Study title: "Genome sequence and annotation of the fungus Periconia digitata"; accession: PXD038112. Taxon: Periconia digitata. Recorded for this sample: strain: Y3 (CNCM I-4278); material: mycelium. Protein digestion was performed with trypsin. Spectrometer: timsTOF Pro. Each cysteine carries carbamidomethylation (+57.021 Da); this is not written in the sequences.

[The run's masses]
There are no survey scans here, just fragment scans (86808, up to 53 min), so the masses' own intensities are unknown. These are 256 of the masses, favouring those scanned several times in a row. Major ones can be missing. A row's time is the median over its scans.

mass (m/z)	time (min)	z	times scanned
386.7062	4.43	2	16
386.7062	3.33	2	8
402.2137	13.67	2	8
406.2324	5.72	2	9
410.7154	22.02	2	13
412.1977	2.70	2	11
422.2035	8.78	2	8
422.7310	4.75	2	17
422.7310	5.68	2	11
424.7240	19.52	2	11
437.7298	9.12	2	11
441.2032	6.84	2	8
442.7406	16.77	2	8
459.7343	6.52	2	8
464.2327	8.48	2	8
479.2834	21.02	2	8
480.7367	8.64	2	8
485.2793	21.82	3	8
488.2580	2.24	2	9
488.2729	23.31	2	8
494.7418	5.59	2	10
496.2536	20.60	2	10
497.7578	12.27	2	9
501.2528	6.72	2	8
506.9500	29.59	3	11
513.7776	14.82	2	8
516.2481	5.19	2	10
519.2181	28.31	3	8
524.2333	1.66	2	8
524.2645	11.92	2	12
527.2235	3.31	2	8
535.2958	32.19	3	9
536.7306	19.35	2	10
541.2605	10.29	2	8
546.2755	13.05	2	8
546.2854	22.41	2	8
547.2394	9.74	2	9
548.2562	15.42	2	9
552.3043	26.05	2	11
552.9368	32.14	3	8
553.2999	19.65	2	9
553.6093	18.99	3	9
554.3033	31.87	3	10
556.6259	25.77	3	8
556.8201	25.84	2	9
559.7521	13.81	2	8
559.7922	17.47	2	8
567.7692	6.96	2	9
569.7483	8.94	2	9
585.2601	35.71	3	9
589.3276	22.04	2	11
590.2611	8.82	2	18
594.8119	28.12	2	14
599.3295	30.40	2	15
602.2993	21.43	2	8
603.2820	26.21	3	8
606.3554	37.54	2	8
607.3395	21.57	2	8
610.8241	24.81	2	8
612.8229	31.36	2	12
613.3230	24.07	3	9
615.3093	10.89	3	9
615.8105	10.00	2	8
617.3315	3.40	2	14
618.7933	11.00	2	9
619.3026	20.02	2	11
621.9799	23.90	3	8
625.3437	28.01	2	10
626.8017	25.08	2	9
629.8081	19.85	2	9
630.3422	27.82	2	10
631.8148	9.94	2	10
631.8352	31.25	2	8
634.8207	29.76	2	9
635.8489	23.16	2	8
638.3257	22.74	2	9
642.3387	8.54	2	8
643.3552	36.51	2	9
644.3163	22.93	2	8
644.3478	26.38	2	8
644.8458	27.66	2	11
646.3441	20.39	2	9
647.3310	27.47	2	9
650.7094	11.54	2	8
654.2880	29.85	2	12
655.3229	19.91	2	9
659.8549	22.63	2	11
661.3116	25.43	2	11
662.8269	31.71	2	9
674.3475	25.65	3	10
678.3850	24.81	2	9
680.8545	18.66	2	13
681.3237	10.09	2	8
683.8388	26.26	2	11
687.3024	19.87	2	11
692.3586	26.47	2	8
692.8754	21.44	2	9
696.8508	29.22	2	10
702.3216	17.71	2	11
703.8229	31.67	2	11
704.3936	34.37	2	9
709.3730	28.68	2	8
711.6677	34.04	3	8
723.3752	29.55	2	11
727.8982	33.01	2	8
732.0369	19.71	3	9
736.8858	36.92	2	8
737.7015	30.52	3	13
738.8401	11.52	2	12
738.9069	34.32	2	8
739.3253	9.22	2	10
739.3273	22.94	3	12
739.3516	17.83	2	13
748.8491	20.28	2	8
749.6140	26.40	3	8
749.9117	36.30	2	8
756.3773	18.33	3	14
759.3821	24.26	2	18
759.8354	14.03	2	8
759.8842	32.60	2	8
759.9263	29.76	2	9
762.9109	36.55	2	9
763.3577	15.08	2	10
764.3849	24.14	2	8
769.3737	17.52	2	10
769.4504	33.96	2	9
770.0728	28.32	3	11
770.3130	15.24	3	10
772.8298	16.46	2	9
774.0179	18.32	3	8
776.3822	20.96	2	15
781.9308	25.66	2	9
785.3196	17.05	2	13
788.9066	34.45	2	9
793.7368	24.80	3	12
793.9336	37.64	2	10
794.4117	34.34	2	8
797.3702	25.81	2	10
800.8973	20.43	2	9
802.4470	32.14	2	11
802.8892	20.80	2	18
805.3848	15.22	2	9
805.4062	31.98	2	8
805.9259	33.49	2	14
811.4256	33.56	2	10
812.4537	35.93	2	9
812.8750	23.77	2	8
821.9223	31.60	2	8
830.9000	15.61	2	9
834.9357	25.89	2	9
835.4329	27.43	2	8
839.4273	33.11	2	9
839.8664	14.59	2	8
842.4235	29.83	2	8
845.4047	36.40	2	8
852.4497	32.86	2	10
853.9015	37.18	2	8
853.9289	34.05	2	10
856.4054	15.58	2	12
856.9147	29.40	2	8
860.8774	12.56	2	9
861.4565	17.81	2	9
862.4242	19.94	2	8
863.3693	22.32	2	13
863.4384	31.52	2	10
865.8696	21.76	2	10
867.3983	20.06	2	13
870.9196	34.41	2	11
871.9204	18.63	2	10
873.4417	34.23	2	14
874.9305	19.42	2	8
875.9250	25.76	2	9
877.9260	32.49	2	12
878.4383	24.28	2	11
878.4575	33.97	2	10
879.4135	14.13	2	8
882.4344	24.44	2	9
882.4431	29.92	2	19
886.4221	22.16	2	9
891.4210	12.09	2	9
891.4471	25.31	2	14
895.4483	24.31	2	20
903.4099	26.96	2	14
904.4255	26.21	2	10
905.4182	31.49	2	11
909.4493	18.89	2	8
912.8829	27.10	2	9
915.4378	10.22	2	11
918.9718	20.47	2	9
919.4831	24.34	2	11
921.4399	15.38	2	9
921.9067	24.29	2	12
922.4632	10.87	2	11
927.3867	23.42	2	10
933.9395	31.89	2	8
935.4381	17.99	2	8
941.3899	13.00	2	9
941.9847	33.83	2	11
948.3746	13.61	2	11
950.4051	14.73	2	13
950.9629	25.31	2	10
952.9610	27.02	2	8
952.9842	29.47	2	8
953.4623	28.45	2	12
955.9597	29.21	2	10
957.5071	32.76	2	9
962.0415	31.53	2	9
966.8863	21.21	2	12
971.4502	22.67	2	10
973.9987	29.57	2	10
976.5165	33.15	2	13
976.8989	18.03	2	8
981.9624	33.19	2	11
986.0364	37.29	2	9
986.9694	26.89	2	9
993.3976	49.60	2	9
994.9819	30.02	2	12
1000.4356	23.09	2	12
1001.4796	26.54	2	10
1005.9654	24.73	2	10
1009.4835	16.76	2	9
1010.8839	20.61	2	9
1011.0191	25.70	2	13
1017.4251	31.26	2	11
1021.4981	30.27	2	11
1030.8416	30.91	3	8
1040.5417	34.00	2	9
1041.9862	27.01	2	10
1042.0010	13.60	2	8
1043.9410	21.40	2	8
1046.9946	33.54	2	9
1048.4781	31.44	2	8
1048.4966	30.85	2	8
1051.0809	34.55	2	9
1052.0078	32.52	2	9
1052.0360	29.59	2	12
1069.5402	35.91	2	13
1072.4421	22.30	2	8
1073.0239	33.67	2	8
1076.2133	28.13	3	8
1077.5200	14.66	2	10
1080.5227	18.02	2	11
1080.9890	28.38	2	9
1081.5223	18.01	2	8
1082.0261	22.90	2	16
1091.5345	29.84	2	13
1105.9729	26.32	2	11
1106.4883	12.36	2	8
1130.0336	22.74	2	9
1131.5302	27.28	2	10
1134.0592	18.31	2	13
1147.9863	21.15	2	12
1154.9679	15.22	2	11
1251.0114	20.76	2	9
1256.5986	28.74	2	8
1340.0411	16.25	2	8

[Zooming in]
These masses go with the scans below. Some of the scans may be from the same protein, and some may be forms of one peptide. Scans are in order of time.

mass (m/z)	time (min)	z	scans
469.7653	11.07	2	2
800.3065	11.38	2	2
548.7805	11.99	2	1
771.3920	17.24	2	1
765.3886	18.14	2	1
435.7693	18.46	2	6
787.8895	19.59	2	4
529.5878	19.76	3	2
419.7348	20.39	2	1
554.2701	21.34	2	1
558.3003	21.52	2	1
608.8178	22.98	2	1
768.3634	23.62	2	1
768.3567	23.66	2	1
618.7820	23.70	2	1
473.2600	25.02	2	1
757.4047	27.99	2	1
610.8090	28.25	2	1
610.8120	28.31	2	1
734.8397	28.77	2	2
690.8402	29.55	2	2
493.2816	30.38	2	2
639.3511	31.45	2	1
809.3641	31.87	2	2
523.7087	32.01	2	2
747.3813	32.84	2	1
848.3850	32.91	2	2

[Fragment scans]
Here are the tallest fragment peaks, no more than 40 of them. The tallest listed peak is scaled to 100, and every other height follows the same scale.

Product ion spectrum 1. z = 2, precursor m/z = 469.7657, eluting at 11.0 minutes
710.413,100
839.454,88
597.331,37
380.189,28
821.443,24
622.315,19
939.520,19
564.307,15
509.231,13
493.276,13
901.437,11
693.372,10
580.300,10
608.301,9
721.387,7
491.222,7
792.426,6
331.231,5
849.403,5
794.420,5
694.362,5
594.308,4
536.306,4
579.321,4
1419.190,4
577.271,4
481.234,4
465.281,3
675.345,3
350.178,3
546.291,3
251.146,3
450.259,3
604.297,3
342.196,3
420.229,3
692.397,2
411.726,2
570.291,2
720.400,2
Possible identities:
  VEIEHIAK, probability 99%
Source protein: PCI domain-containing protein (PDIGIT_LOCUS8487, A0A9W4XS00)
Peak labels:
710.413,100 y6
839.454,88 y7
597.331,37 y5
380.189,28 internal IEH
821.443,24 y7-H2O
622.315,19 none
939.520,19 none
564.307,15 none
509.231,13 internal EIEH
493.276,13 internal IEHI
901.437,11 none
693.372,10 none
580.300,10 y5-NH3
608.301,9 b5
721.387,7 b6
491.222,7 none
792.426,6 b7
331.231,5 y3
849.403,5 none
794.420,5 none
694.362,5 none
594.308,4 none
536.306,4 none
579.321,4 y5-H2O
1419.190,4 none
577.271,4 none
481.234,4 none
465.281,3 none
675.345,3 none
350.178,3 none
546.291,3 none
251.146,3 internal HI
450.259,3 none
604.297,3 none
342.196,3 b3
420.229,3 y7^2+
692.397,2 y6-H2O
411.726,2 y7-NH3^2+
570.291,2 none
720.400,2 none

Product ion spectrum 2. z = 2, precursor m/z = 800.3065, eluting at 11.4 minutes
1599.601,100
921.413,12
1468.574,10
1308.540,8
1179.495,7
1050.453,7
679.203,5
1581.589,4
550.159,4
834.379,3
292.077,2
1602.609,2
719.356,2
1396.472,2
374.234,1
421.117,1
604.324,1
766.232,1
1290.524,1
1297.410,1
Possible identities:
  MCEEESDDTEAVGK, probability 99%
Source protein: ADP-ribosylation factor-binding protein GGA1 (PDIGIT_LOCUS12035, A0A9W4XNX4)
Peak labels:
1599.601,100 p
921.413,12 y9
1468.574,10 y13
1308.540,8 y12
1179.495,7 y11
1050.453,7 y10
679.203,5 b5
1581.589,4 none
550.159,4 b4
834.379,3 y8
292.077,2 b2
1602.609,2 none
719.356,2 y7
1396.472,2 b12
374.234,1 y4
421.117,1 b3
604.324,1 y6
766.232,1 b6
1290.524,1 y12-H2O
1297.410,1 b11

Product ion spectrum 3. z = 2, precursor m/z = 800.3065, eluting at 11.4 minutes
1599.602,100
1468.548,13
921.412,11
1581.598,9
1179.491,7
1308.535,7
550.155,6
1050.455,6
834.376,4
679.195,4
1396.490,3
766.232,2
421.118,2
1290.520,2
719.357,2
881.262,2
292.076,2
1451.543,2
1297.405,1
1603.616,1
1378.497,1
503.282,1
Same precursor as scan 2 and at about the same time. Recurring here: that scan's b12, y7, y8, y9, y10, y11, y12 and y13.
Possible identities:
  MCEEESDDTEAVGK, probability 99%
Source protein: ADP-ribosylation factor-binding protein GGA1 (PDIGIT_LOCUS12035, A0A9W4XNX4)
Peak labels:
1599.602,100 p
1468.548,13 y13
921.412,11 y9
1581.598,9 none
1179.491,7 y11
1308.535,7 y12
550.155,6 b4
1050.455,6 y10
834.376,4 y8
679.195,4 b5
1396.490,3 b12
766.232,2 b6
421.118,2 b3
1290.520,2 y12-H2O
719.357,2 y7
881.262,2 b7
292.076,2 b2
1451.543,2 y13-NH3
1297.405,1 b11
1603.616,1 none
1378.497,1 b12-H2O
503.282,1 y5

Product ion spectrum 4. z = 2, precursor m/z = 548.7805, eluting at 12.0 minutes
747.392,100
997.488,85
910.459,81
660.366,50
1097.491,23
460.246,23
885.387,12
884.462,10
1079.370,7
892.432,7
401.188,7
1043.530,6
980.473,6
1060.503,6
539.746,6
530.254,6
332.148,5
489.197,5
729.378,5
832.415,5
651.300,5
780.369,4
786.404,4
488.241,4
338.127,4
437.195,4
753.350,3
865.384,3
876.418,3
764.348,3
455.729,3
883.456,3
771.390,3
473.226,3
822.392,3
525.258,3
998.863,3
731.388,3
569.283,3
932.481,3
Possible identities:
  VSYSLSGQQK, probability 99%
Source protein: ADP-ribosylation factor-binding protein GGA1 (PDIGIT_LOCUS12035, A0A9W4XNX4)
Peak labels:
747.392,100 y7
997.488,85 y9
910.459,81 y8
660.366,50 y6
1097.491,23 none
460.246,23 y4
885.387,12 none
884.462,10 none
1079.370,7 none
892.432,7 y8-H2O
401.188,7 none
1043.530,6 none
980.473,6 y9-NH3
1060.503,6 none
539.746,6 none
530.254,6 y5-NH3
332.148,5 none
489.197,5 none
729.378,5 y7-H2O
832.415,5 none
651.300,5 none
780.369,4 none
786.404,4 none
488.241,4 none
338.127,4 none
437.195,4 b4
753.350,3 none
865.384,3 none
876.418,3 none
764.348,3 none
455.729,3 y8^2+
883.456,3 none
771.390,3 none
473.226,3 none
822.392,3 b8
525.258,3 none
998.863,3 none
731.388,3 none
569.283,3 none
932.481,3 none

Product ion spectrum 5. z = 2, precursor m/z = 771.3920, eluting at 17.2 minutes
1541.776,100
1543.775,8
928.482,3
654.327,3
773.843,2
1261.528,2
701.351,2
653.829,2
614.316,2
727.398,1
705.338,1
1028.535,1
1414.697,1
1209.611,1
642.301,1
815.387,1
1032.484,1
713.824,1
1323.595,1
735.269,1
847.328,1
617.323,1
Possible identities:
  KEDAAVLNPSDNLR, probability 60%
  something else, probability 40%
Source protein: ADP-ribosylation factor-binding protein GGA1 (PDIGIT_LOCUS12035, A0A9W4XNX4), if the peptide is right
Peak labels:
1541.776,100 none
1543.775,8 none
928.482,3 y8
654.327,3 none
773.843,2 none
1261.528,2 none
701.351,2 y6
653.829,2 none
614.316,2 b6
727.398,1 b7
705.338,1 none
1028.535,1 none
1414.697,1 none
1209.611,1 none
642.301,1 none
815.387,1 y7
1032.484,1 none
713.824,1 none
1323.595,1 none
735.269,1 none
847.328,1 none
617.323,1 none

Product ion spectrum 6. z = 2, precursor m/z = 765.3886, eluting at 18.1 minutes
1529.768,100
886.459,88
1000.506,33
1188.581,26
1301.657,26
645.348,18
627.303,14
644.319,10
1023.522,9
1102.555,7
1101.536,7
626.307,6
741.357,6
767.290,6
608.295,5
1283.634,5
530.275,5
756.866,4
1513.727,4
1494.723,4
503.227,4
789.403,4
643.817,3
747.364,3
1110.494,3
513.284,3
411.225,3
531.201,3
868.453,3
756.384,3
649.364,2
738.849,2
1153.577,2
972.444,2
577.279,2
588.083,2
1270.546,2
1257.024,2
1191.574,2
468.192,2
Possible identities:
  EVLSTNPGSNEAAIK, probability 99%
Source protein: PCI domain-containing protein (PDIGIT_LOCUS8487, A0A9W4XS00)
Peak labels:
1529.768,100 p
886.459,88 y9
1000.506,33 y10
1188.581,26 y12
1301.657,26 y13
645.348,18 y6
627.303,14 b6-NH3
644.319,10 b6
1023.522,9 none
1102.555,7 none
1101.536,7 y11
626.307,6 b6-H2O
741.357,6 b7
767.290,6 none
608.295,5 none
1283.634,5 y13-H2O
530.275,5 b5
756.866,4 p-NH3^2+
1513.727,4 none
1494.723,4 none
503.227,4 none
789.403,4 y8
643.817,3 none
747.364,3 none
1110.494,3 b11-H2O
513.284,3 none
411.225,3 b4-H2O
531.201,3 none
868.453,3 y9-H2O
756.384,3 p-H2O^2+
649.364,2 none
738.849,2 none
1153.577,2 none
972.444,2 none
577.279,2 none
588.083,2 none
1270.546,2 none
1257.024,2 none
1191.574,2 none
468.192,2 none

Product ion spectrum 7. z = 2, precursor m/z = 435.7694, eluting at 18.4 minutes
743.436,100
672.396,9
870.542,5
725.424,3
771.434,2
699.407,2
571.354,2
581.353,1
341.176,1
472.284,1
Possible identities: unassigned

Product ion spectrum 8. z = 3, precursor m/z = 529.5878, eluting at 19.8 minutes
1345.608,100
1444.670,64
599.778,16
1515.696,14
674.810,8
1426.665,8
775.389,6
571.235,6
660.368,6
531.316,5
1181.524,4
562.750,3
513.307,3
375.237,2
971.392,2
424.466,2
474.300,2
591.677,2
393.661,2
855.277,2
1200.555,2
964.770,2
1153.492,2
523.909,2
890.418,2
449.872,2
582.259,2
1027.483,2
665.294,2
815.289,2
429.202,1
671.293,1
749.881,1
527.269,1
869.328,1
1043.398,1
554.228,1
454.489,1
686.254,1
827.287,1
Possible identities:
  AAVFGNHDDEGVLSR, probability 99%
Source protein: Calcineurin-like phosphoesterase domain-containing protein (PDIGIT_LOCUS8964, A0A9W4UJ80)
Peak labels:
1345.608,100 y12
1444.670,64 y13
599.778,16 y11^2+
1515.696,14 y14
674.810,8 none
1426.665,8 y13-H2O
775.389,6 y7
571.235,6 none
660.368,6 y6
531.316,5 y5
1181.524,4 y11-NH3
562.750,3 y10-NH3^2+
513.307,3 y5-H2O
375.237,2 y3
971.392,2 none
424.466,2 none
474.300,2 y4
591.677,2 none
393.661,2 none
855.277,2 none
1200.555,2 none
964.770,2 none
1153.492,2 none
523.909,2 p-NH3^3+
890.418,2 y8
449.872,2 none
582.259,2 none
1027.483,2 y9
665.294,2 none
815.289,2 none
429.202,1 none
671.293,1 none
749.881,1 none
527.269,1 none
869.328,1 none
1043.398,1 none
554.228,1 none
454.489,1 none
686.254,1 none
827.287,1 none

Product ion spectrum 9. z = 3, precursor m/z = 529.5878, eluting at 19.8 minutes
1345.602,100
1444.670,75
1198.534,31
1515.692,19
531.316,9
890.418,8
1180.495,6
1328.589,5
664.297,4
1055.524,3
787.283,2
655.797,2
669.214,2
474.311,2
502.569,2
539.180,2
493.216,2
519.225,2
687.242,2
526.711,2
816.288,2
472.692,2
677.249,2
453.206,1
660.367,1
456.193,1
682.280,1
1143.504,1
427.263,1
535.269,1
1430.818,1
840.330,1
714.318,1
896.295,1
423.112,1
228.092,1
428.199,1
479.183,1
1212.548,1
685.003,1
Same precursor as scan 8 and at about the same time. Recurring here: scan 8's y4, y5, y6, y8, y12, y13 and y14.
Possible identities:
  AAVFGNHDDEGVLSR, probability 99%
Source protein: Calcineurin-like phosphoesterase domain-containing protein (PDIGIT_LOCUS8964, A0A9W4UJ80)
Peak labels:
1345.602,100 y12
1444.670,75 y13
1198.534,31 y11
1515.692,19 y14
531.316,9 y5
890.418,8 y8
1180.495,6 none
1328.589,5 y12-NH3
664.297,4 y12-H2O^2+
1055.524,3 none
787.283,2 none
655.797,2 none
669.214,2 none
474.311,2 y4
502.569,2 none
539.180,2 none
493.216,2 none
519.225,2 none
687.242,2 none
526.711,2 none
816.288,2 none
472.692,2 none
677.249,2 none
453.206,1 none
660.367,1 y6
456.193,1 internal FGNH
682.280,1 none
1143.504,1 none
427.263,1 none
535.269,1 none
1430.818,1 none
840.330,1 none
714.318,1 y13-NH3^2+
896.295,1 none
423.112,1 none
228.092,1 none
428.199,1 none
479.183,1 none
1212.548,1 b12
685.003,1 none

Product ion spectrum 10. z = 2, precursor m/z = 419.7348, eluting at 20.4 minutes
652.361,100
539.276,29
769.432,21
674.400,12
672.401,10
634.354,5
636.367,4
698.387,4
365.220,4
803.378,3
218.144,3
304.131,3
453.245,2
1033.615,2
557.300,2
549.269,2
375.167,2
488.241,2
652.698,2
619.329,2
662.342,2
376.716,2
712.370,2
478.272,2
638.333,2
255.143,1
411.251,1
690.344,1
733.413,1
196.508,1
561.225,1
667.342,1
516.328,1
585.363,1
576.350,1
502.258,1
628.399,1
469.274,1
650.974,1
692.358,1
Possible identities:
  SVLSSFAK, probability 55%
  something else, probability 45%
Source protein: PCI domain-containing protein (PDIGIT_LOCUS8487, A0A9W4XS00), if the peptide is right
Peak labels:
652.361,100 y6
539.276,29 y5
769.432,21 none
674.400,12 none
672.401,10 none
634.354,5 y6-H2O
636.367,4 none
698.387,4 none
365.220,4 y3
803.378,3 none
218.144,3 none
304.131,3 none
453.245,2 none
1033.615,2 none
557.300,2 none
549.269,2 none
375.167,2 none
488.241,2 none
652.698,2 none
619.329,2 none
662.342,2 none
376.716,2 none
712.370,2 none
478.272,2 none
638.333,2 none
255.143,1 none
411.251,1 none
690.344,1 none
733.413,1 y7-H2O
196.508,1 none
561.225,1 none
667.342,1 none
516.328,1 none
585.363,1 none
576.350,1 none
502.258,1 none
628.399,1 none
469.274,1 none
650.974,1 none
692.358,1 b7

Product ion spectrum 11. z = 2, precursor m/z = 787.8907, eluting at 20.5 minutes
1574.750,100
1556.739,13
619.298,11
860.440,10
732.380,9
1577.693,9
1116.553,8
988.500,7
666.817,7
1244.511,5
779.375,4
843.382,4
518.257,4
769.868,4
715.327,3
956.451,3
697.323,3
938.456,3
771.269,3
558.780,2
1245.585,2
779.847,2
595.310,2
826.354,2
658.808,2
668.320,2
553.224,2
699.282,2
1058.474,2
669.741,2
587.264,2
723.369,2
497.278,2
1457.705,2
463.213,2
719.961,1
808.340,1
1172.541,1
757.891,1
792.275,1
Possible identities:
  ELSEQQQITDEVR, probability 90%
Source protein: GIT Spa2 homology (SHD) domain-containing protein (PDIGIT_LOCUS7736, A0A9W4XVK8)
Peak labels:
1574.750,100 p
1556.739,13 none
619.298,11 y5
860.440,10 y7
732.380,9 y6
1577.693,9 none
1116.553,8 y9
988.500,7 y8
666.817,7 y11^2+
1244.511,5 none
779.375,4 p-NH3^2+
843.382,4 b7
518.257,4 y4
769.868,4 none
715.327,3 b6
956.451,3 b8
697.323,3 b6-H2O
938.456,3 b8-H2O
771.269,3 none
558.780,2 y9^2+
1245.585,2 y10
779.847,2 none
595.310,2 none
826.354,2 b7-NH3
658.808,2 none
668.320,2 none
553.224,2 none
699.282,2 none
1058.474,2 none
669.741,2 none
587.264,2 b5
723.369,2 y12^2+
497.278,2 none
1457.705,2 none
463.213,2 none
719.961,1 none
808.340,1 none
1172.541,1 b10
757.891,1 none
792.275,1 none

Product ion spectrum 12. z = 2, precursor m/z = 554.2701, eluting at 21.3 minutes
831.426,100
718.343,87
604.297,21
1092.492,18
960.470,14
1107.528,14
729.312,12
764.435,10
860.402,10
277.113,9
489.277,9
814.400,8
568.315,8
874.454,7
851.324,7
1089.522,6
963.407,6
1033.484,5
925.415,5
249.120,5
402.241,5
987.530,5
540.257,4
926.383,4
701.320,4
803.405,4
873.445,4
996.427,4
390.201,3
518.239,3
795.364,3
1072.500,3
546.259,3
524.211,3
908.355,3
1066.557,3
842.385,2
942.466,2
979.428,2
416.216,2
Possible identities:
  FEINDSINR, probability 99%
Source protein: ADP-ribosylation factor-binding protein GGA1 (PDIGIT_LOCUS12035, A0A9W4XNX4)
Peak labels:
831.426,100 y7
718.343,87 y6
604.297,21 y5
1092.492,18 none
960.470,14 y8
1107.528,14 p
729.312,12 none
764.435,10 none
860.402,10 none
277.113,9 b2
489.277,9 y4
814.400,8 y7-NH3
568.315,8 none
874.454,7 none
851.324,7 none
1089.522,6 none
963.407,6 none
1033.484,5 none
925.415,5 none
249.120,5 a2
402.241,5 y3
987.530,5 none
540.257,4 none
926.383,4 none
701.320,4 y6-NH3
803.405,4 none
873.445,4 none
996.427,4 none
390.201,3 b3
518.239,3 none
795.364,3 none
1072.500,3 none
546.259,3 none
524.211,3 none
908.355,3 none
1066.557,3 none
842.385,2 none
942.466,2 y8-H2O
979.428,2 none
416.216,2 y7^2+

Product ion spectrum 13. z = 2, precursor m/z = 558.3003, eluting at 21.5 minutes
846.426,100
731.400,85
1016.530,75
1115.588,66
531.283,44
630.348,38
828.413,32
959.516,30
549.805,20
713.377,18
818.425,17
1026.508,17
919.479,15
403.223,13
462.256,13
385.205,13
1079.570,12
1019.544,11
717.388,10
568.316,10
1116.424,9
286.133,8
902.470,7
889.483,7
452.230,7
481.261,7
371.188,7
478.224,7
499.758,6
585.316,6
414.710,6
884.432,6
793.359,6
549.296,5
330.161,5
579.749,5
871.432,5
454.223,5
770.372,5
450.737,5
Possible identities:
  VGLDTVQVER, probability 99%
Source protein: PCI domain-containing protein (PDIGIT_LOCUS8487, A0A9W4XS00)
Peak labels:
846.426,100 y7
731.400,85 y6
1016.530,75 y9
1115.588,66 none
531.283,44 y4
630.348,38 y5
828.413,32 y7-H2O
959.516,30 y8
549.805,20 none
713.377,18 b7
818.425,17 none
1026.508,17 none
919.479,15 none
403.223,13 y3
462.256,13 none
385.205,13 b4
1079.570,12 none
1019.544,11 none
717.388,10 none
568.316,10 none
1116.424,9 none
286.133,8 none
902.470,7 none
889.483,7 none
452.230,7 none
481.261,7 none
371.188,7 none
478.224,7 none
499.758,6 y9-H2O^2+
585.316,6 b6
414.710,6 y7-H2O^2+
884.432,6 none
793.359,6 none
549.296,5 p-H2O^2+
330.161,5 internal LDT
579.749,5 none
871.432,5 none
454.223,5 none
770.372,5 none
450.737,5 none

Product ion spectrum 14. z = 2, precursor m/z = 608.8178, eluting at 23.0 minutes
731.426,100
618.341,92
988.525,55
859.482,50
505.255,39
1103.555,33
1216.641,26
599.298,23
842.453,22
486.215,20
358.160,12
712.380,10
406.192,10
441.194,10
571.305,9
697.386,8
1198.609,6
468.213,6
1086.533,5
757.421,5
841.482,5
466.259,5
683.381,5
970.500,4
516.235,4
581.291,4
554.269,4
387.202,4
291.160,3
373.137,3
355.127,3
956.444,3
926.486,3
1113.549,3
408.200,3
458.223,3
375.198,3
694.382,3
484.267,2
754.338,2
Possible identities:
  LDEQIIVDSGK, probability 99%
Source protein: Calcineurin-like phosphoesterase domain-containing protein (PDIGIT_LOCUS8964, A0A9W4UJ80)
Peak labels:
731.426,100 y7
618.341,92 y6
988.525,55 y9
859.482,50 y8
505.255,39 y5
1103.555,33 y10
1216.641,26 p
599.298,23 b5
842.453,22 y8-NH3
486.215,20 b4
358.160,12 b3
712.380,10 b6
406.192,10 y4
441.194,10 none
571.305,9 a5
697.386,8 none
1198.609,6 none
468.213,6 b4-H2O
1086.533,5 y10-NH3
757.421,5 none
841.482,5 y8-H2O
466.259,5 none
683.381,5 none
970.500,4 y9-H2O
516.235,4 none
581.291,4 b5-H2O
554.269,4 none
387.202,4 none
291.160,3 y3
373.137,3 none
355.127,3 none
956.444,3 none
926.486,3 b8
1113.549,3 none
408.200,3 none
458.223,3 a4
375.198,3 none
694.382,3 b6-H2O
484.267,2 none
754.338,2 none

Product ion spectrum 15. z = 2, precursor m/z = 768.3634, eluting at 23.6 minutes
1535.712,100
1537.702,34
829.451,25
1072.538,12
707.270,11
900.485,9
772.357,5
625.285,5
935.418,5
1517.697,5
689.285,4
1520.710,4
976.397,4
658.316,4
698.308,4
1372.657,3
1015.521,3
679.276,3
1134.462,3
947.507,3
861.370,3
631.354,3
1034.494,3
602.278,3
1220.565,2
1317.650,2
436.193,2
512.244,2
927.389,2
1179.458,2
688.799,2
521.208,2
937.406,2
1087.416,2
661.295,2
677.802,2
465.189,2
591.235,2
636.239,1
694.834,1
Possible identities:
  YGGWGDAPTSQLQR, probability 99%
Source protein: ADP-ribosylation factor-binding protein GGA1 (PDIGIT_LOCUS12035, A0A9W4XNX4)
Peak labels:
1535.712,100 p
1537.702,34 none
829.451,25 y7
1072.538,12 y10
707.270,11 b7
900.485,9 y8
772.357,5 none
625.285,5 none
935.418,5 none
1517.697,5 none
689.285,4 none
1520.710,4 none
976.397,4 none
658.316,4 y12^2+
698.308,4 none
1372.657,3 y13
1015.521,3 y9
679.276,3 none
1134.462,3 none
947.507,3 none
861.370,3 none
631.354,3 y5
1034.494,3 none
602.278,3 none
1220.565,2 none
1317.650,2 none
436.193,2 none
512.244,2 none
927.389,2 none
1179.458,2 none
688.799,2 none
521.208,2 b5
937.406,2 none
1087.416,2 none
661.295,2 none
677.802,2 none
465.189,2 none
591.235,2 none
636.239,1 b6
694.834,1 none

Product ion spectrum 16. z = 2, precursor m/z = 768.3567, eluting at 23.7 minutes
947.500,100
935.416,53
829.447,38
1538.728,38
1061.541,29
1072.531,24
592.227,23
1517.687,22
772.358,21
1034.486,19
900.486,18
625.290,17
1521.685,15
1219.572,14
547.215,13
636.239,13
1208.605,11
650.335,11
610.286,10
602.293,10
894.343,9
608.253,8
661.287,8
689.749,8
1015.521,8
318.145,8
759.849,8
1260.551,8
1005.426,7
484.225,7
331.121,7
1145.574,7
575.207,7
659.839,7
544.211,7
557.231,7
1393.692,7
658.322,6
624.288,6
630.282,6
Same precursor as scan 15 and at about the same time. Recurring here: scan 15's b6, y7, y8, y9, y10 and y12^2+.
Possible identities:
  YGGWGDAPTSQLQR, probability 90%
Source protein: ADP-ribosylation factor-binding protein GGA1 (PDIGIT_LOCUS12035, A0A9W4XNX4)
Peak labels:
947.500,100 none
935.416,53 none
829.447,38 y7
1538.728,38 none
1061.541,29 none
1072.531,24 y10
592.227,23 none
1517.687,22 none
772.358,21 none
1034.486,19 none
900.486,18 y8
625.290,17 none
1521.685,15 none
1219.572,14 none
547.215,13 none
636.239,13 b6
1208.605,11 none
650.335,11 none
610.286,10 none
602.293,10 none
894.343,9 none
608.253,8 none
661.287,8 none
689.749,8 none
1015.521,8 y9
318.145,8 none
759.849,8 p-NH3^2+
1260.551,8 none
1005.426,7 none
484.225,7 none
331.121,7 none
1145.574,7 none
575.207,7 none
659.839,7 none
544.211,7 none
557.231,7 none
1393.692,7 none
658.322,6 y12^2+
624.288,6 none
630.282,6 none

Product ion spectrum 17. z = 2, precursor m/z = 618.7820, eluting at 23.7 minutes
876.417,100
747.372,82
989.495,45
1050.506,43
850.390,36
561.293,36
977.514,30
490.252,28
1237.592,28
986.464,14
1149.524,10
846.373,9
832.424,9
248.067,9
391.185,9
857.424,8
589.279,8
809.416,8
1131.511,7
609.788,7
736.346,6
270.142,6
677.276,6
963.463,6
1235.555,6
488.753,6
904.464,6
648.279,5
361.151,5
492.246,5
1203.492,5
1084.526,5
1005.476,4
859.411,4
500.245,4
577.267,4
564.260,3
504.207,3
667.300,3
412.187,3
Possible identities:
  SCIEWAVSER, probability 99%
Source protein: PCI domain-containing protein (PDIGIT_LOCUS8487, A0A9W4XS00)
Peak labels:
876.417,100 y7
747.372,82 y6
989.495,45 y8
1050.506,43 none
850.390,36 none
561.293,36 y5
977.514,30 none
490.252,28 y4
1237.592,28 none
986.464,14 none
1149.524,10 y9
846.373,9 b7
832.424,9 none
248.067,9 b2
391.185,9 none
857.424,8 none
589.279,8 none
809.416,8 none
1131.511,7 y9-H2O
609.788,7 none
736.346,6 none
270.142,6 none
677.276,6 none
963.463,6 none
1235.555,6 none
488.753,6 none
904.464,6 none
648.279,5 none
361.151,5 b3
492.246,5 none
1203.492,5 none
1084.526,5 none
1005.476,4 none
859.411,4 none
500.245,4 internal IEWA
577.267,4 none
564.260,3 none
504.207,3 none
667.300,3 none
412.187,3 none

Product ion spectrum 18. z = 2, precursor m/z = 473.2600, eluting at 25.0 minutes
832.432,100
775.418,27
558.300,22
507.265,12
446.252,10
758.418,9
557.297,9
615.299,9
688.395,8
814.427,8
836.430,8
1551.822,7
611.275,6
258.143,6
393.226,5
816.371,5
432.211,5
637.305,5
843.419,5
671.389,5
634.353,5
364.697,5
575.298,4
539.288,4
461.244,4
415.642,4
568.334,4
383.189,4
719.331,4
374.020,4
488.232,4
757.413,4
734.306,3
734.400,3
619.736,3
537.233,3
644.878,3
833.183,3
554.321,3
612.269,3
Possible identities:
  IGSLEDALK, probability 98%
Source protein: GIT Spa2 homology (SHD) domain-containing protein (PDIGIT_LOCUS7736, A0A9W4XVK8)
Peak labels:
832.432,100 y8
775.418,27 y7
558.300,22 none
507.265,12 none
446.252,10 y4
758.418,9 none
557.297,9 y5-H2O
615.299,9 b6
688.395,8 y6
814.427,8 y8-H2O
836.430,8 none
1551.822,7 none
611.275,6 none
258.143,6 b3
393.226,5 none
816.371,5 none
432.211,5 none
637.305,5 none
843.419,5 none
671.389,5 none
634.353,5 none
364.697,5 none
575.298,4 y5
539.288,4 none
461.244,4 none
415.642,4 none
568.334,4 none
383.189,4 none
719.331,4 none
374.020,4 none
488.232,4 none
757.413,4 y7-H2O
734.306,3 none
734.400,3 none
619.736,3 none
537.233,3 none
644.878,3 none
833.183,3 none
554.321,3 none
612.269,3 none

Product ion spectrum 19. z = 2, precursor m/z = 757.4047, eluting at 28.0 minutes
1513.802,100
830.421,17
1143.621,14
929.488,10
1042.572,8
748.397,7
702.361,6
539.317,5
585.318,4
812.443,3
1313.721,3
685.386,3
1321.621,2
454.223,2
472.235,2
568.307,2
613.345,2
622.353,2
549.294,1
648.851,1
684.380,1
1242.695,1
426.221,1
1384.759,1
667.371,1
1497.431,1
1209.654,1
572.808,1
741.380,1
Possible identities:
  EAAVTLVQYINHR, probability 99%
Source protein: ADP-ribosylation factor-binding protein GGA1 (PDIGIT_LOCUS12035, A0A9W4XNX4)
Peak labels:
1513.802,100 p
830.421,17 y6
1143.621,14 y9
929.488,10 y7
1042.572,8 y8
748.397,7 p-H2O^2+
702.361,6 y5
539.317,5 none
585.318,4 b6
812.443,3 b8
1313.721,3 y11
685.386,3 none
1321.621,2 none
454.223,2 b5-H2O
472.235,2 b5
568.307,2 none
613.345,2 none
622.353,2 none
549.294,1 none
648.851,1 y11-NH3^2+
684.380,1 b7
1242.695,1 y10
426.221,1 y3
1384.759,1 y12
667.371,1 none
1497.431,1 none
1209.654,1 none
572.808,1 none
741.380,1 none

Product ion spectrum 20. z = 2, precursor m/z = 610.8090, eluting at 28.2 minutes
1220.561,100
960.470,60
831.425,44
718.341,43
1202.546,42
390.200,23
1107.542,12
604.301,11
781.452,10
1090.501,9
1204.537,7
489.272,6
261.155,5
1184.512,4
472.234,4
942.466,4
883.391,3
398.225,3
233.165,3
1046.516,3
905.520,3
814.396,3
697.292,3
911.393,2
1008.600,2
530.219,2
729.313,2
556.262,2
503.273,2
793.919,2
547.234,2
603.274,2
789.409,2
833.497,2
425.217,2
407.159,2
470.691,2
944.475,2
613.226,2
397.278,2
Against scan 12, the neutral mass is about 113.08 Da heavier. Recurring here: that scan's y4, y5, y6, y7 and y8. Shifted by that mass: scan 12's b2 to 390.200 (b3 here).
Possible identities:
  LFEINDSINR, probability 99%
Source protein: ADP-ribosylation factor-binding protein GGA1 (PDIGIT_LOCUS12035, A0A9W4XNX4)
Peak labels:
1220.561,100 none
960.470,60 y8
831.425,44 y7
718.341,43 y6
1202.546,42 none
390.200,23 b3
1107.542,12 y9
604.301,11 y5
781.452,10 none
1090.501,9 y9-NH3
1204.537,7 none
489.272,6 y4
261.155,5 b2
1184.512,4 none
472.234,4 y8-NH3^2+
942.466,4 y8-H2O
883.391,3 none
398.225,3 none
233.165,3 a2
1046.516,3 b9
905.520,3 none
814.396,3 y7-NH3
697.292,3 none
911.393,2 none
1008.600,2 none
530.219,2 none
729.313,2 none
556.262,2 none
503.273,2 none
793.919,2 none
547.234,2 none
603.274,2 none
789.409,2 none
833.497,2 none
425.217,2 none
407.159,2 none
470.691,2 none
944.475,2 none
613.226,2 none
397.278,2 none

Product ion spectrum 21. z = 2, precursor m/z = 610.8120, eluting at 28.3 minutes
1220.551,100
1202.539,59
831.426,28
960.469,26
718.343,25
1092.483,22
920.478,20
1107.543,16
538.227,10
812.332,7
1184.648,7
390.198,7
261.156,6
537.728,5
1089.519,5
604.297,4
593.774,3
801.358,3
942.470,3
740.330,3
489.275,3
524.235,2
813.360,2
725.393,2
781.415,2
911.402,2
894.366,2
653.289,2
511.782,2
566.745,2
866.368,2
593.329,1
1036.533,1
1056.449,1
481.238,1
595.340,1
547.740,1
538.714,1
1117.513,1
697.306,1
Same precursor as scan 20 and at about the same time. The peaks in common include scan 20's b2, b3, y4, y5, y6, y7, y8 and y9.
Possible identities:
  LFEINDSINR, probability 99%
Source protein: ADP-ribosylation factor-binding protein GGA1 (PDIGIT_LOCUS12035, A0A9W4XNX4)
Peak labels:
1220.551,100 none
1202.539,59 none
831.426,28 y7
960.469,26 y8
718.343,25 y6
1092.483,22 none
920.478,20 none
1107.543,16 y9
538.227,10 none
812.332,7 none
1184.648,7 none
390.198,7 b3
261.156,6 b2
537.728,5 none
1089.519,5 y9-H2O
604.297,4 y5
593.774,3 none
801.358,3 b7-H2O
942.470,3 y8-H2O
740.330,3 none
489.275,3 y4
524.235,2 none
813.360,2 none
725.393,2 none
781.415,2 none
911.402,2 none
894.366,2 none
653.289,2 none
511.782,2 none
566.745,2 none
866.368,2 none
593.329,1 none
1036.533,1 none
1056.449,1 none
481.238,1 none
595.340,1 none
547.740,1 none
538.714,1 none
1117.513,1 none
697.306,1 none

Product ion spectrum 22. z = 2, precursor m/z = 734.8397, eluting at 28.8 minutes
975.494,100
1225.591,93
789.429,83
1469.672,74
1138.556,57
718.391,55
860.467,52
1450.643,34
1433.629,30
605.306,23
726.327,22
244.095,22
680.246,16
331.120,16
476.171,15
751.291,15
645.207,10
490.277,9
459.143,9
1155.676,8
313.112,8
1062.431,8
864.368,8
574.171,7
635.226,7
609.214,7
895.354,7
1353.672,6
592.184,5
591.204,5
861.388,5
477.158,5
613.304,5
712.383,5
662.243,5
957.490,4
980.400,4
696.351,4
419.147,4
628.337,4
Possible identities:
  DQSYDAALDTIEK, probability 99%
Source protein: PCI domain-containing protein (PDIGIT_LOCUS8487, A0A9W4XS00)
Peak labels:
975.494,100 y9
1225.591,93 y11
789.429,83 y7
1469.672,74 none
1138.556,57 y10
718.391,55 y6
860.467,52 y8
1450.643,34 none
1433.629,30 none
605.306,23 y5
726.327,22 p-NH3^2+
244.095,22 b2
680.246,16 b6
331.120,16 b3
476.171,15 b4-H2O
751.291,15 b7
645.207,10 none
490.277,9 y4
459.143,9 none
1155.676,8 none
313.112,8 b3-H2O
1062.431,8 b10-H2O
864.368,8 b8
574.171,7 none
635.226,7 none
609.214,7 b5
895.354,7 none
1353.672,6 y12
592.184,5 b5-NH3
591.204,5 b5-H2O
861.388,5 none
477.158,5 b4-NH3
613.304,5 y11^2+
712.383,5 none
662.243,5 b6-H2O
957.490,4 y9-H2O
980.400,4 none
696.351,4 none
419.147,4 none
628.337,4 none

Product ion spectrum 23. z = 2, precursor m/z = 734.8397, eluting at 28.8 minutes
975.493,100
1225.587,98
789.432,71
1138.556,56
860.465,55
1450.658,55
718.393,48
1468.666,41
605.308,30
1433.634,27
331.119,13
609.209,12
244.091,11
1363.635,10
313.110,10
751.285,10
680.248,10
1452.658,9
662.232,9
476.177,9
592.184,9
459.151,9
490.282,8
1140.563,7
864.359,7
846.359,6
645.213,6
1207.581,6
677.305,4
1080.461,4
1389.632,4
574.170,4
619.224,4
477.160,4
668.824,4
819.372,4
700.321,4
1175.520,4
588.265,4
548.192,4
Same precursor as scan 22 and at about the same time. Recurring here: scan 22's y4, y5, y6, y7, y8, y9, y10 and y11.
Possible identities:
  DQSYDAALDTIEK, probability 99%
Source protein: PCI domain-containing protein (PDIGIT_LOCUS8487, A0A9W4XS00)
Peak labels:
975.493,100 y9
1225.587,98 y11
789.432,71 y7
1138.556,56 y10
860.465,55 y8
1450.658,55 none
718.393,48 y6
1468.666,41 p
605.308,30 y5
1433.634,27 none
331.119,13 b3
609.209,12 b5
244.091,11 b2
1363.635,10 none
313.110,10 b3-H2O
751.285,10 b7
680.248,10 b6
1452.658,9 none
662.232,9 b6-H2O
476.177,9 b4-H2O
592.184,9 b5-NH3
459.151,9 none
490.282,8 y4
1140.563,7 none
864.359,7 b8
846.359,6 b8-H2O
645.213,6 none
1207.581,6 y11-H2O
677.305,4 none
1080.461,4 none
1389.632,4 none
574.170,4 none
619.224,4 none
477.160,4 b4-NH3
668.824,4 none
819.372,4 none
700.321,4 none
1175.520,4 b11-H2O
588.265,4 none
548.192,4 none

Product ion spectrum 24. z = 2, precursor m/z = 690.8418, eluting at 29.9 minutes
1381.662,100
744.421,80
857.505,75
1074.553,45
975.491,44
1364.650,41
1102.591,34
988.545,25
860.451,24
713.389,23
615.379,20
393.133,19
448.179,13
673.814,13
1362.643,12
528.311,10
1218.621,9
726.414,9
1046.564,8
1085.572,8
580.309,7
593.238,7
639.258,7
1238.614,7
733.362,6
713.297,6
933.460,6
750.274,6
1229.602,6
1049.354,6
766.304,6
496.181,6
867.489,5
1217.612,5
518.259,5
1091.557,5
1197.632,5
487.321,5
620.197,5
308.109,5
Possible identities:
  YDNMLEQNLIK, probability 99%
Source protein: PCI domain-containing protein (PDIGIT_LOCUS8487, A0A9W4XS00)
Peak labels:
1381.662,100 none
744.421,80 y6
857.505,75 y7
1074.553,45 none
975.491,44 none
1364.650,41 none
1102.591,34 y9
988.545,25 y8
860.451,24 none
713.389,23 none
615.379,20 y5
393.133,19 none
448.179,13 none
673.814,13 none
1362.643,12 none
528.311,10 none
1218.621,9 none
726.414,9 y6-H2O
1046.564,8 none
1085.572,8 none
580.309,7 none
593.238,7 none
639.258,7 none
1238.614,7 none
733.362,6 none
713.297,6 none
933.460,6 none
750.274,6 none
1229.602,6 none
1049.354,6 none
766.304,6 b6
496.181,6 none
867.489,5 none
1217.612,5 y10
518.259,5 none
1091.557,5 none
1197.632,5 none
487.321,5 y4
620.197,5 none
308.109,5 none

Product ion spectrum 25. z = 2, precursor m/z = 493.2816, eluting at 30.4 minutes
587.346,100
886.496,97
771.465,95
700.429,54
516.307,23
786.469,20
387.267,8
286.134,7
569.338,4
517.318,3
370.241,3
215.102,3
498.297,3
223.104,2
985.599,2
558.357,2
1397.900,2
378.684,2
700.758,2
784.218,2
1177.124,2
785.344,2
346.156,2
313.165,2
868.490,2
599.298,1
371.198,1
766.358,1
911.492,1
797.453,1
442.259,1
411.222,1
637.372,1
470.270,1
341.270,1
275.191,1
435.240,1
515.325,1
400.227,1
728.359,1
Possible identities:
  VDALAELVR, probability 99%
Source protein: PCI domain-containing protein (PDIGIT_LOCUS8487, A0A9W4XS00)
Peak labels:
587.346,100 y5
886.496,97 y8
771.465,95 y7
700.429,54 y6
516.307,23 y4
786.469,20 none
387.267,8 y3
286.134,7 b3
569.338,4 y5-H2O
517.318,3 none
370.241,3 y3-NH3
215.102,3 b2
498.297,3 y4-H2O
223.104,2 none
985.599,2 none
558.357,2 none
1397.900,2 none
378.684,2 none
700.758,2 none
784.218,2 none
1177.124,2 none
785.344,2 none
346.156,2 none
313.165,2 none
868.490,2 y8-H2O
599.298,1 b6
371.198,1 none
766.358,1 none
911.492,1 none
797.453,1 none
442.259,1 none
411.222,1 none
637.372,1 none
470.270,1 none
341.270,1 none
275.191,1 none
435.240,1 y8-NH3^2+
515.325,1 none
400.227,1 none
728.359,1 none

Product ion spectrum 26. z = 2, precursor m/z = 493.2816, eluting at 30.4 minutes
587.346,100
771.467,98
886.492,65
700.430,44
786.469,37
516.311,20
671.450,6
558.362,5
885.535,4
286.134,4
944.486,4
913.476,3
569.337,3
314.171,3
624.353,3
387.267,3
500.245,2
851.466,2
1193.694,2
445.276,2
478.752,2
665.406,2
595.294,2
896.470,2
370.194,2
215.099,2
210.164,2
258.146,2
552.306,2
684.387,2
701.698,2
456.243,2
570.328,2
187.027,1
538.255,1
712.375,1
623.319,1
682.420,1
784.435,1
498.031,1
The same precursor as scan 25 and at about the same time. The peaks in common include scan 25's b2, b3, y3, y4, y5, y6, y7 and y8.
Possible identities:
  VDALAELVR, probability 99%
Source protein: PCI domain-containing protein (PDIGIT_LOCUS8487, A0A9W4XS00)
Peak labels:
587.346,100 y5
771.467,98 y7
886.492,65 y8
700.430,44 y6
786.469,37 none
516.311,20 y4
671.450,6 none
558.362,5 none
885.535,4 none
286.134,4 b3
944.486,4 none
913.476,3 none
569.337,3 y5-H2O
314.171,3 internal LAE
624.353,3 none
387.267,3 y3
500.245,2 none
851.466,2 none
1193.694,2 none
445.276,2 none
478.752,2 none
665.406,2 none
595.294,2 none
896.470,2 none
370.194,2 none
215.099,2 b2
210.164,2 none
258.146,2 a3
552.306,2 none
684.387,2 a7
701.698,2 none
456.243,2 none
570.328,2 y5-NH3
187.027,1 none
538.255,1 none
712.375,1 b7
623.319,1 none
682.420,1 y6-H2O
784.435,1 none
498.031,1 none

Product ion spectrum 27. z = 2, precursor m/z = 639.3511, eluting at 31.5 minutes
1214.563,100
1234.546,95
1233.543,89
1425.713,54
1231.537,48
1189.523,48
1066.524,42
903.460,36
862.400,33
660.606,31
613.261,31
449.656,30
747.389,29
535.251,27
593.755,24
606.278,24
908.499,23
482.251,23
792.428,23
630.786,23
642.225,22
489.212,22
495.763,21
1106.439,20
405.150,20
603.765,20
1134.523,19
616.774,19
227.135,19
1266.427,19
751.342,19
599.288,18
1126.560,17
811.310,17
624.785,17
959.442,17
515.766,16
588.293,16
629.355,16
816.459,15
Possible identities: no confident match

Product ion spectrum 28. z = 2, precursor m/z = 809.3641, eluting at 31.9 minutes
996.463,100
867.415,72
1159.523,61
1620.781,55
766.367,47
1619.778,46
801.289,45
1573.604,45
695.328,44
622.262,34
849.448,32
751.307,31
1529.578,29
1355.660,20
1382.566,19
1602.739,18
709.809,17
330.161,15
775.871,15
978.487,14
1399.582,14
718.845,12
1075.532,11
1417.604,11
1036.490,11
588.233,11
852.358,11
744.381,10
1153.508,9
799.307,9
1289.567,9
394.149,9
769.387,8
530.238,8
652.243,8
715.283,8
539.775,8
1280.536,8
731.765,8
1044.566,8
Possible identities:
  SLEEYETALEDYR, probability 99%
Source protein: PCI domain-containing protein (PDIGIT_LOCUS8487, A0A9W4XS00)
Peak labels:
996.463,100 y8
867.415,72 y7
1159.523,61 y9
1620.781,55 none
766.367,47 y6
1619.778,46 none
801.289,45 none
1573.604,45 none
695.328,44 y5
622.262,34 b5
849.448,32 none
751.307,31 b6
1529.578,29 none
1355.660,20 none
1382.566,19 none
1602.739,18 none
709.809,17 none
330.161,15 b3
775.871,15 none
978.487,14 none
1399.582,14 y11-H2O
718.845,12 none
1075.532,11 none
1417.604,11 y11
1036.490,11 b9
588.233,11 none
852.358,11 b7
744.381,10 none
1153.508,9 none
799.307,9 none
1289.567,9 none
394.149,9 none
769.387,8 none
530.238,8 none
652.243,8 none
715.283,8 none
539.775,8 none
1280.536,8 b11
731.765,8 none
1044.566,8 none

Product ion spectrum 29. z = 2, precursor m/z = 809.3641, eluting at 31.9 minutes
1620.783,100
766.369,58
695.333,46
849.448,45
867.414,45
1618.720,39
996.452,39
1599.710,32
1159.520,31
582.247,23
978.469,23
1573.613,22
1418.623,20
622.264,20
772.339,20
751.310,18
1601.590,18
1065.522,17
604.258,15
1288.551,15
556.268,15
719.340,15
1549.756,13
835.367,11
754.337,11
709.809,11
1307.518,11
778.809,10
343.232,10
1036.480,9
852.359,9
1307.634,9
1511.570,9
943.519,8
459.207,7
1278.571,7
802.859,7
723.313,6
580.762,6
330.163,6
Same precursor as scan 28 and at about the same time. Recurring here: that scan's b6, b7, b9, y5, y6, y7, y8 and y9.
Possible identities:
  SLEEYETALEDYR, probability 99%
Source protein: PCI domain-containing protein (PDIGIT_LOCUS8487, A0A9W4XS00)
Peak labels:
1620.783,100 none
766.369,58 y6
695.333,46 y5
849.448,45 none
867.414,45 y7
1618.720,39 none
996.452,39 y8
1599.710,32 none
1159.520,31 y9
582.247,23 y4
978.469,23 none
1573.613,22 none
1418.623,20 none
622.264,20 b5
772.339,20 none
751.310,18 b6
1601.590,18 none
1065.522,17 none
604.258,15 b5-H2O
1288.551,15 y10
556.268,15 none
719.340,15 none
1549.756,13 none
835.367,11 none
754.337,11 none
709.809,11 none
1307.518,11 none
778.809,10 none
343.232,10 none
1036.480,9 b9
852.359,9 b7
1307.634,9 none
1511.570,9 none
943.519,8 none
459.207,7 b4
1278.571,7 none
802.859,7 none
723.313,6 a6
580.762,6 none
330.163,6 b3

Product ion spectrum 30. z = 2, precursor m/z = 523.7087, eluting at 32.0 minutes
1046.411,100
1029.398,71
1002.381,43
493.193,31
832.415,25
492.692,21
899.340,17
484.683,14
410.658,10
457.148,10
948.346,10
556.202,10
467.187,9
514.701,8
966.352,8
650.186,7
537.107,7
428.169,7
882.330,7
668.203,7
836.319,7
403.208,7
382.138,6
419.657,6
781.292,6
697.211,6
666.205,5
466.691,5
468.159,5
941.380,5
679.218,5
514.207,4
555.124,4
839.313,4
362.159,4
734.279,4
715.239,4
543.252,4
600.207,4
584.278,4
Possible identities: unknown

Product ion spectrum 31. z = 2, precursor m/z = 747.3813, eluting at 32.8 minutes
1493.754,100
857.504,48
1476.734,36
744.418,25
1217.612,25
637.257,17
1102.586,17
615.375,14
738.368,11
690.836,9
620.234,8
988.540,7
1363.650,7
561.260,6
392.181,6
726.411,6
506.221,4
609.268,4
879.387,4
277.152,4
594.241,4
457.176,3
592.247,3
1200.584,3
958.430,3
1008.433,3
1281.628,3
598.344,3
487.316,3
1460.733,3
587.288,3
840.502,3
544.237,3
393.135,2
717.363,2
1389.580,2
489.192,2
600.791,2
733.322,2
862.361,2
Against scan 24, this peptide measures about 113.08 Da heavier. Shared peaks include scan 24's y4, y5, y6, y7, y8, y9 and y10. Shifted by that mass: that scan's b6 to 879.387 (b7 here).
Possible identities:
  LYDNMLEQNLIK, probability 99%
Source protein: PCI domain-containing protein (PDIGIT_LOCUS8487, A0A9W4XS00)
Peak labels:
1493.754,100 p
857.504,48 y7
1476.734,36 none
744.418,25 y6
1217.612,25 y10
637.257,17 b5
1102.586,17 y9
615.375,14 y5
738.368,11 p-H2O^2+
690.836,9 y11^2+
620.234,8 b5-NH3
988.540,7 y8
1363.650,7 y11-NH3
561.260,6 none
392.181,6 b3
726.411,6 y6-H2O
506.221,4 b4
609.268,4 a5
879.387,4 b7
277.152,4 b2
594.241,4 none
457.176,3 none
592.247,3 none
1200.584,3 y10-NH3
958.430,3 none
1008.433,3 none
1281.628,3 none
598.344,3 y5-NH3
487.316,3 y4
1460.733,3 none
587.288,3 none
840.502,3 none
544.237,3 none
393.135,2 internal YDN
717.363,2 none
1389.580,2 none
489.192,2 b4-NH3
600.791,2 y10-NH3^2+
733.322,2 b6-NH3
862.361,2 b7-NH3

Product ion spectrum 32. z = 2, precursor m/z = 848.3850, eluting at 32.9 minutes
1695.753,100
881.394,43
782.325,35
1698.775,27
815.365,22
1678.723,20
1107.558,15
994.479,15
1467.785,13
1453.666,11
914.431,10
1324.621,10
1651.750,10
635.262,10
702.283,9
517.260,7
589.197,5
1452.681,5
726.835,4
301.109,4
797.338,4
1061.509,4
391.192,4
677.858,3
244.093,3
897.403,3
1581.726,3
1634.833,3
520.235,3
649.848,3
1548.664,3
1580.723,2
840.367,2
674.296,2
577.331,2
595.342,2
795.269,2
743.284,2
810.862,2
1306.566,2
Possible identities:
  DQGAGCLIVFDESER, probability 99%
Source protein: PCI domain-containing protein (PDIGIT_LOCUS8487, A0A9W4XS00)
Peak labels:
1695.753,100 p
881.394,43 y7
782.325,35 y6
1698.775,27 none
815.365,22 b8
1678.723,20 none
1107.558,15 y9
994.479,15 y8
1467.785,13 none
1453.666,11 none
914.431,10 b9
1324.621,10 y11
1651.750,10 none
635.262,10 y5
702.283,9 b7
517.260,7 none
589.197,5 b6
1452.681,5 y13
726.835,4 y13^2+
301.109,4 b3
797.338,4 none
1061.509,4 b10
391.192,4 y3
677.858,3 none
244.093,3 b2
897.403,3 b9-NH3
1581.726,3 y14 M+1
1634.833,3 none
520.235,3 y4
649.848,3 none
1548.664,3 none
1580.723,2 y14
840.367,2 none
674.296,2 none
577.331,2 none
595.342,2 none
795.269,2 none
743.284,2 none
810.862,2 none
1306.566,2 none

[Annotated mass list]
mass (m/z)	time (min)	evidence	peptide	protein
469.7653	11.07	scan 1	VEIEHIAK	PCI domain-containing protein (A0A9W4XS00)
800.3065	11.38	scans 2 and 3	MCEEESDDTEAVGK	ADP-ribosylation factor-binding protein GGA1 (A0A9W4XNX4)
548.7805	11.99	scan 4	VSYSLSGQQK	ADP-ribosylation factor-binding protein GGA1 (A0A9W4XNX4)
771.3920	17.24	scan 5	KEDAAVLNPSDNLR (uncertain)	ADP-ribosylation factor-binding protein GGA1 (A0A9W4XNX4), if the peptide is right
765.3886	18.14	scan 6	EVLSTNPGSNEAAIK	PCI domain-containing protein (A0A9W4XS00)
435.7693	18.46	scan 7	unassigned	-
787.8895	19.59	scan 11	ELSEQQQITDEVR	GIT Spa2 homology (SHD) domain-containing protein (A0A9W4XVK8)
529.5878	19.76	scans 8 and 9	AAVFGNHDDEGVLSR	Calcineurin-like phosphoesterase domain-containing protein (A0A9W4UJ80)
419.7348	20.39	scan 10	SVLSSFAK (uncertain)	PCI domain-containing protein (A0A9W4XS00), if the peptide is right
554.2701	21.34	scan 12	FEINDSINR	ADP-ribosylation factor-binding protein GGA1 (A0A9W4XNX4)
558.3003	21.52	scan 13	VGLDTVQVER	PCI domain-containing protein (A0A9W4XS00)
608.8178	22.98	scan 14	LDEQIIVDSGK	Calcineurin-like phosphoesterase domain-containing protein (A0A9W4UJ80)
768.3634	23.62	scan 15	YGGWGDAPTSQLQR	ADP-ribosylation factor-binding protein GGA1 (A0A9W4XNX4)
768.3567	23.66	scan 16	YGGWGDAPTSQLQR	ADP-ribosylation factor-binding protein GGA1 (A0A9W4XNX4)
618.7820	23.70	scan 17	SCIEWAVSER	PCI domain-containing protein (A0A9W4XS00)
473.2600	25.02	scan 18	IGSLEDALK	GIT Spa2 homology (SHD) domain-containing protein (A0A9W4XVK8)
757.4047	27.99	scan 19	EAAVTLVQYINHR	ADP-ribosylation factor-binding protein GGA1 (A0A9W4XNX4)
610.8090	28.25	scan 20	LFEINDSINR	ADP-ribosylation factor-binding protein GGA1 (A0A9W4XNX4)
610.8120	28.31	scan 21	LFEINDSINR	ADP-ribosylation factor-binding protein GGA1 (A0A9W4XNX4)
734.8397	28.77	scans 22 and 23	DQSYDAALDTIEK	PCI domain-containing protein (A0A9W4XS00)
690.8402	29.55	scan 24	YDNMLEQNLIK	PCI domain-containing protein (A0A9W4XS00)
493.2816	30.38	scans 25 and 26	VDALAELVR	PCI domain-containing protein (A0A9W4XS00)
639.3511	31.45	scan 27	unassigned	-
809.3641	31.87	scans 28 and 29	SLEEYETALEDYR	PCI domain-containing protein (A0A9W4XS00)
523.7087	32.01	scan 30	unassigned	-
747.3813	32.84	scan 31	LYDNMLEQNLIK	PCI domain-containing protein (A0A9W4XS00)
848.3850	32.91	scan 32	DQGAGCLIVFDESER	PCI domain-containing protein (A0A9W4XS00)

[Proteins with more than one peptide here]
- Scans 1, 6, 13, 17, 22, 23, 24, 25, 26, 28, 29, 31 and 32: 10 peptides of PCI domain-containing protein (PDIGIT_LOCUS8487, A0A9W4XS00). These scans cover residues 30-44, 63-71, 112-121, 298-310, 326-337, 345-352, 354-363 and 379-406 of its 423 residues. Scan 10 may belong here too.
- Scans 2, 3, 4, 12, 15, 16, 19, 20 and 21: 6 peptides of ADP-ribosylation factor-binding protein GGA1 (PDIGIT_LOCUS12035, A0A9W4XNX4). These scans cover residues 14-27, 62-74, 289-312 and 632-641 of its 653 residues. Scan 5 may belong here too.
- Scans 8, 9 and 14: 2 peptides of Calcineurin-like phosphoesterase domain-containing protein (PDIGIT_LOCUS8964, A0A9W4UJ80). These scans cover residues 302-316 and 532-542 of its 553 residues.
- Scans 11 and 18: 2 peptides of GIT Spa2 homology (SHD) domain-containing protein (PDIGIT_LOCUS7736, A0A9W4XVK8). These scans cover residues 367-375 and 473-485 of its 920 residues.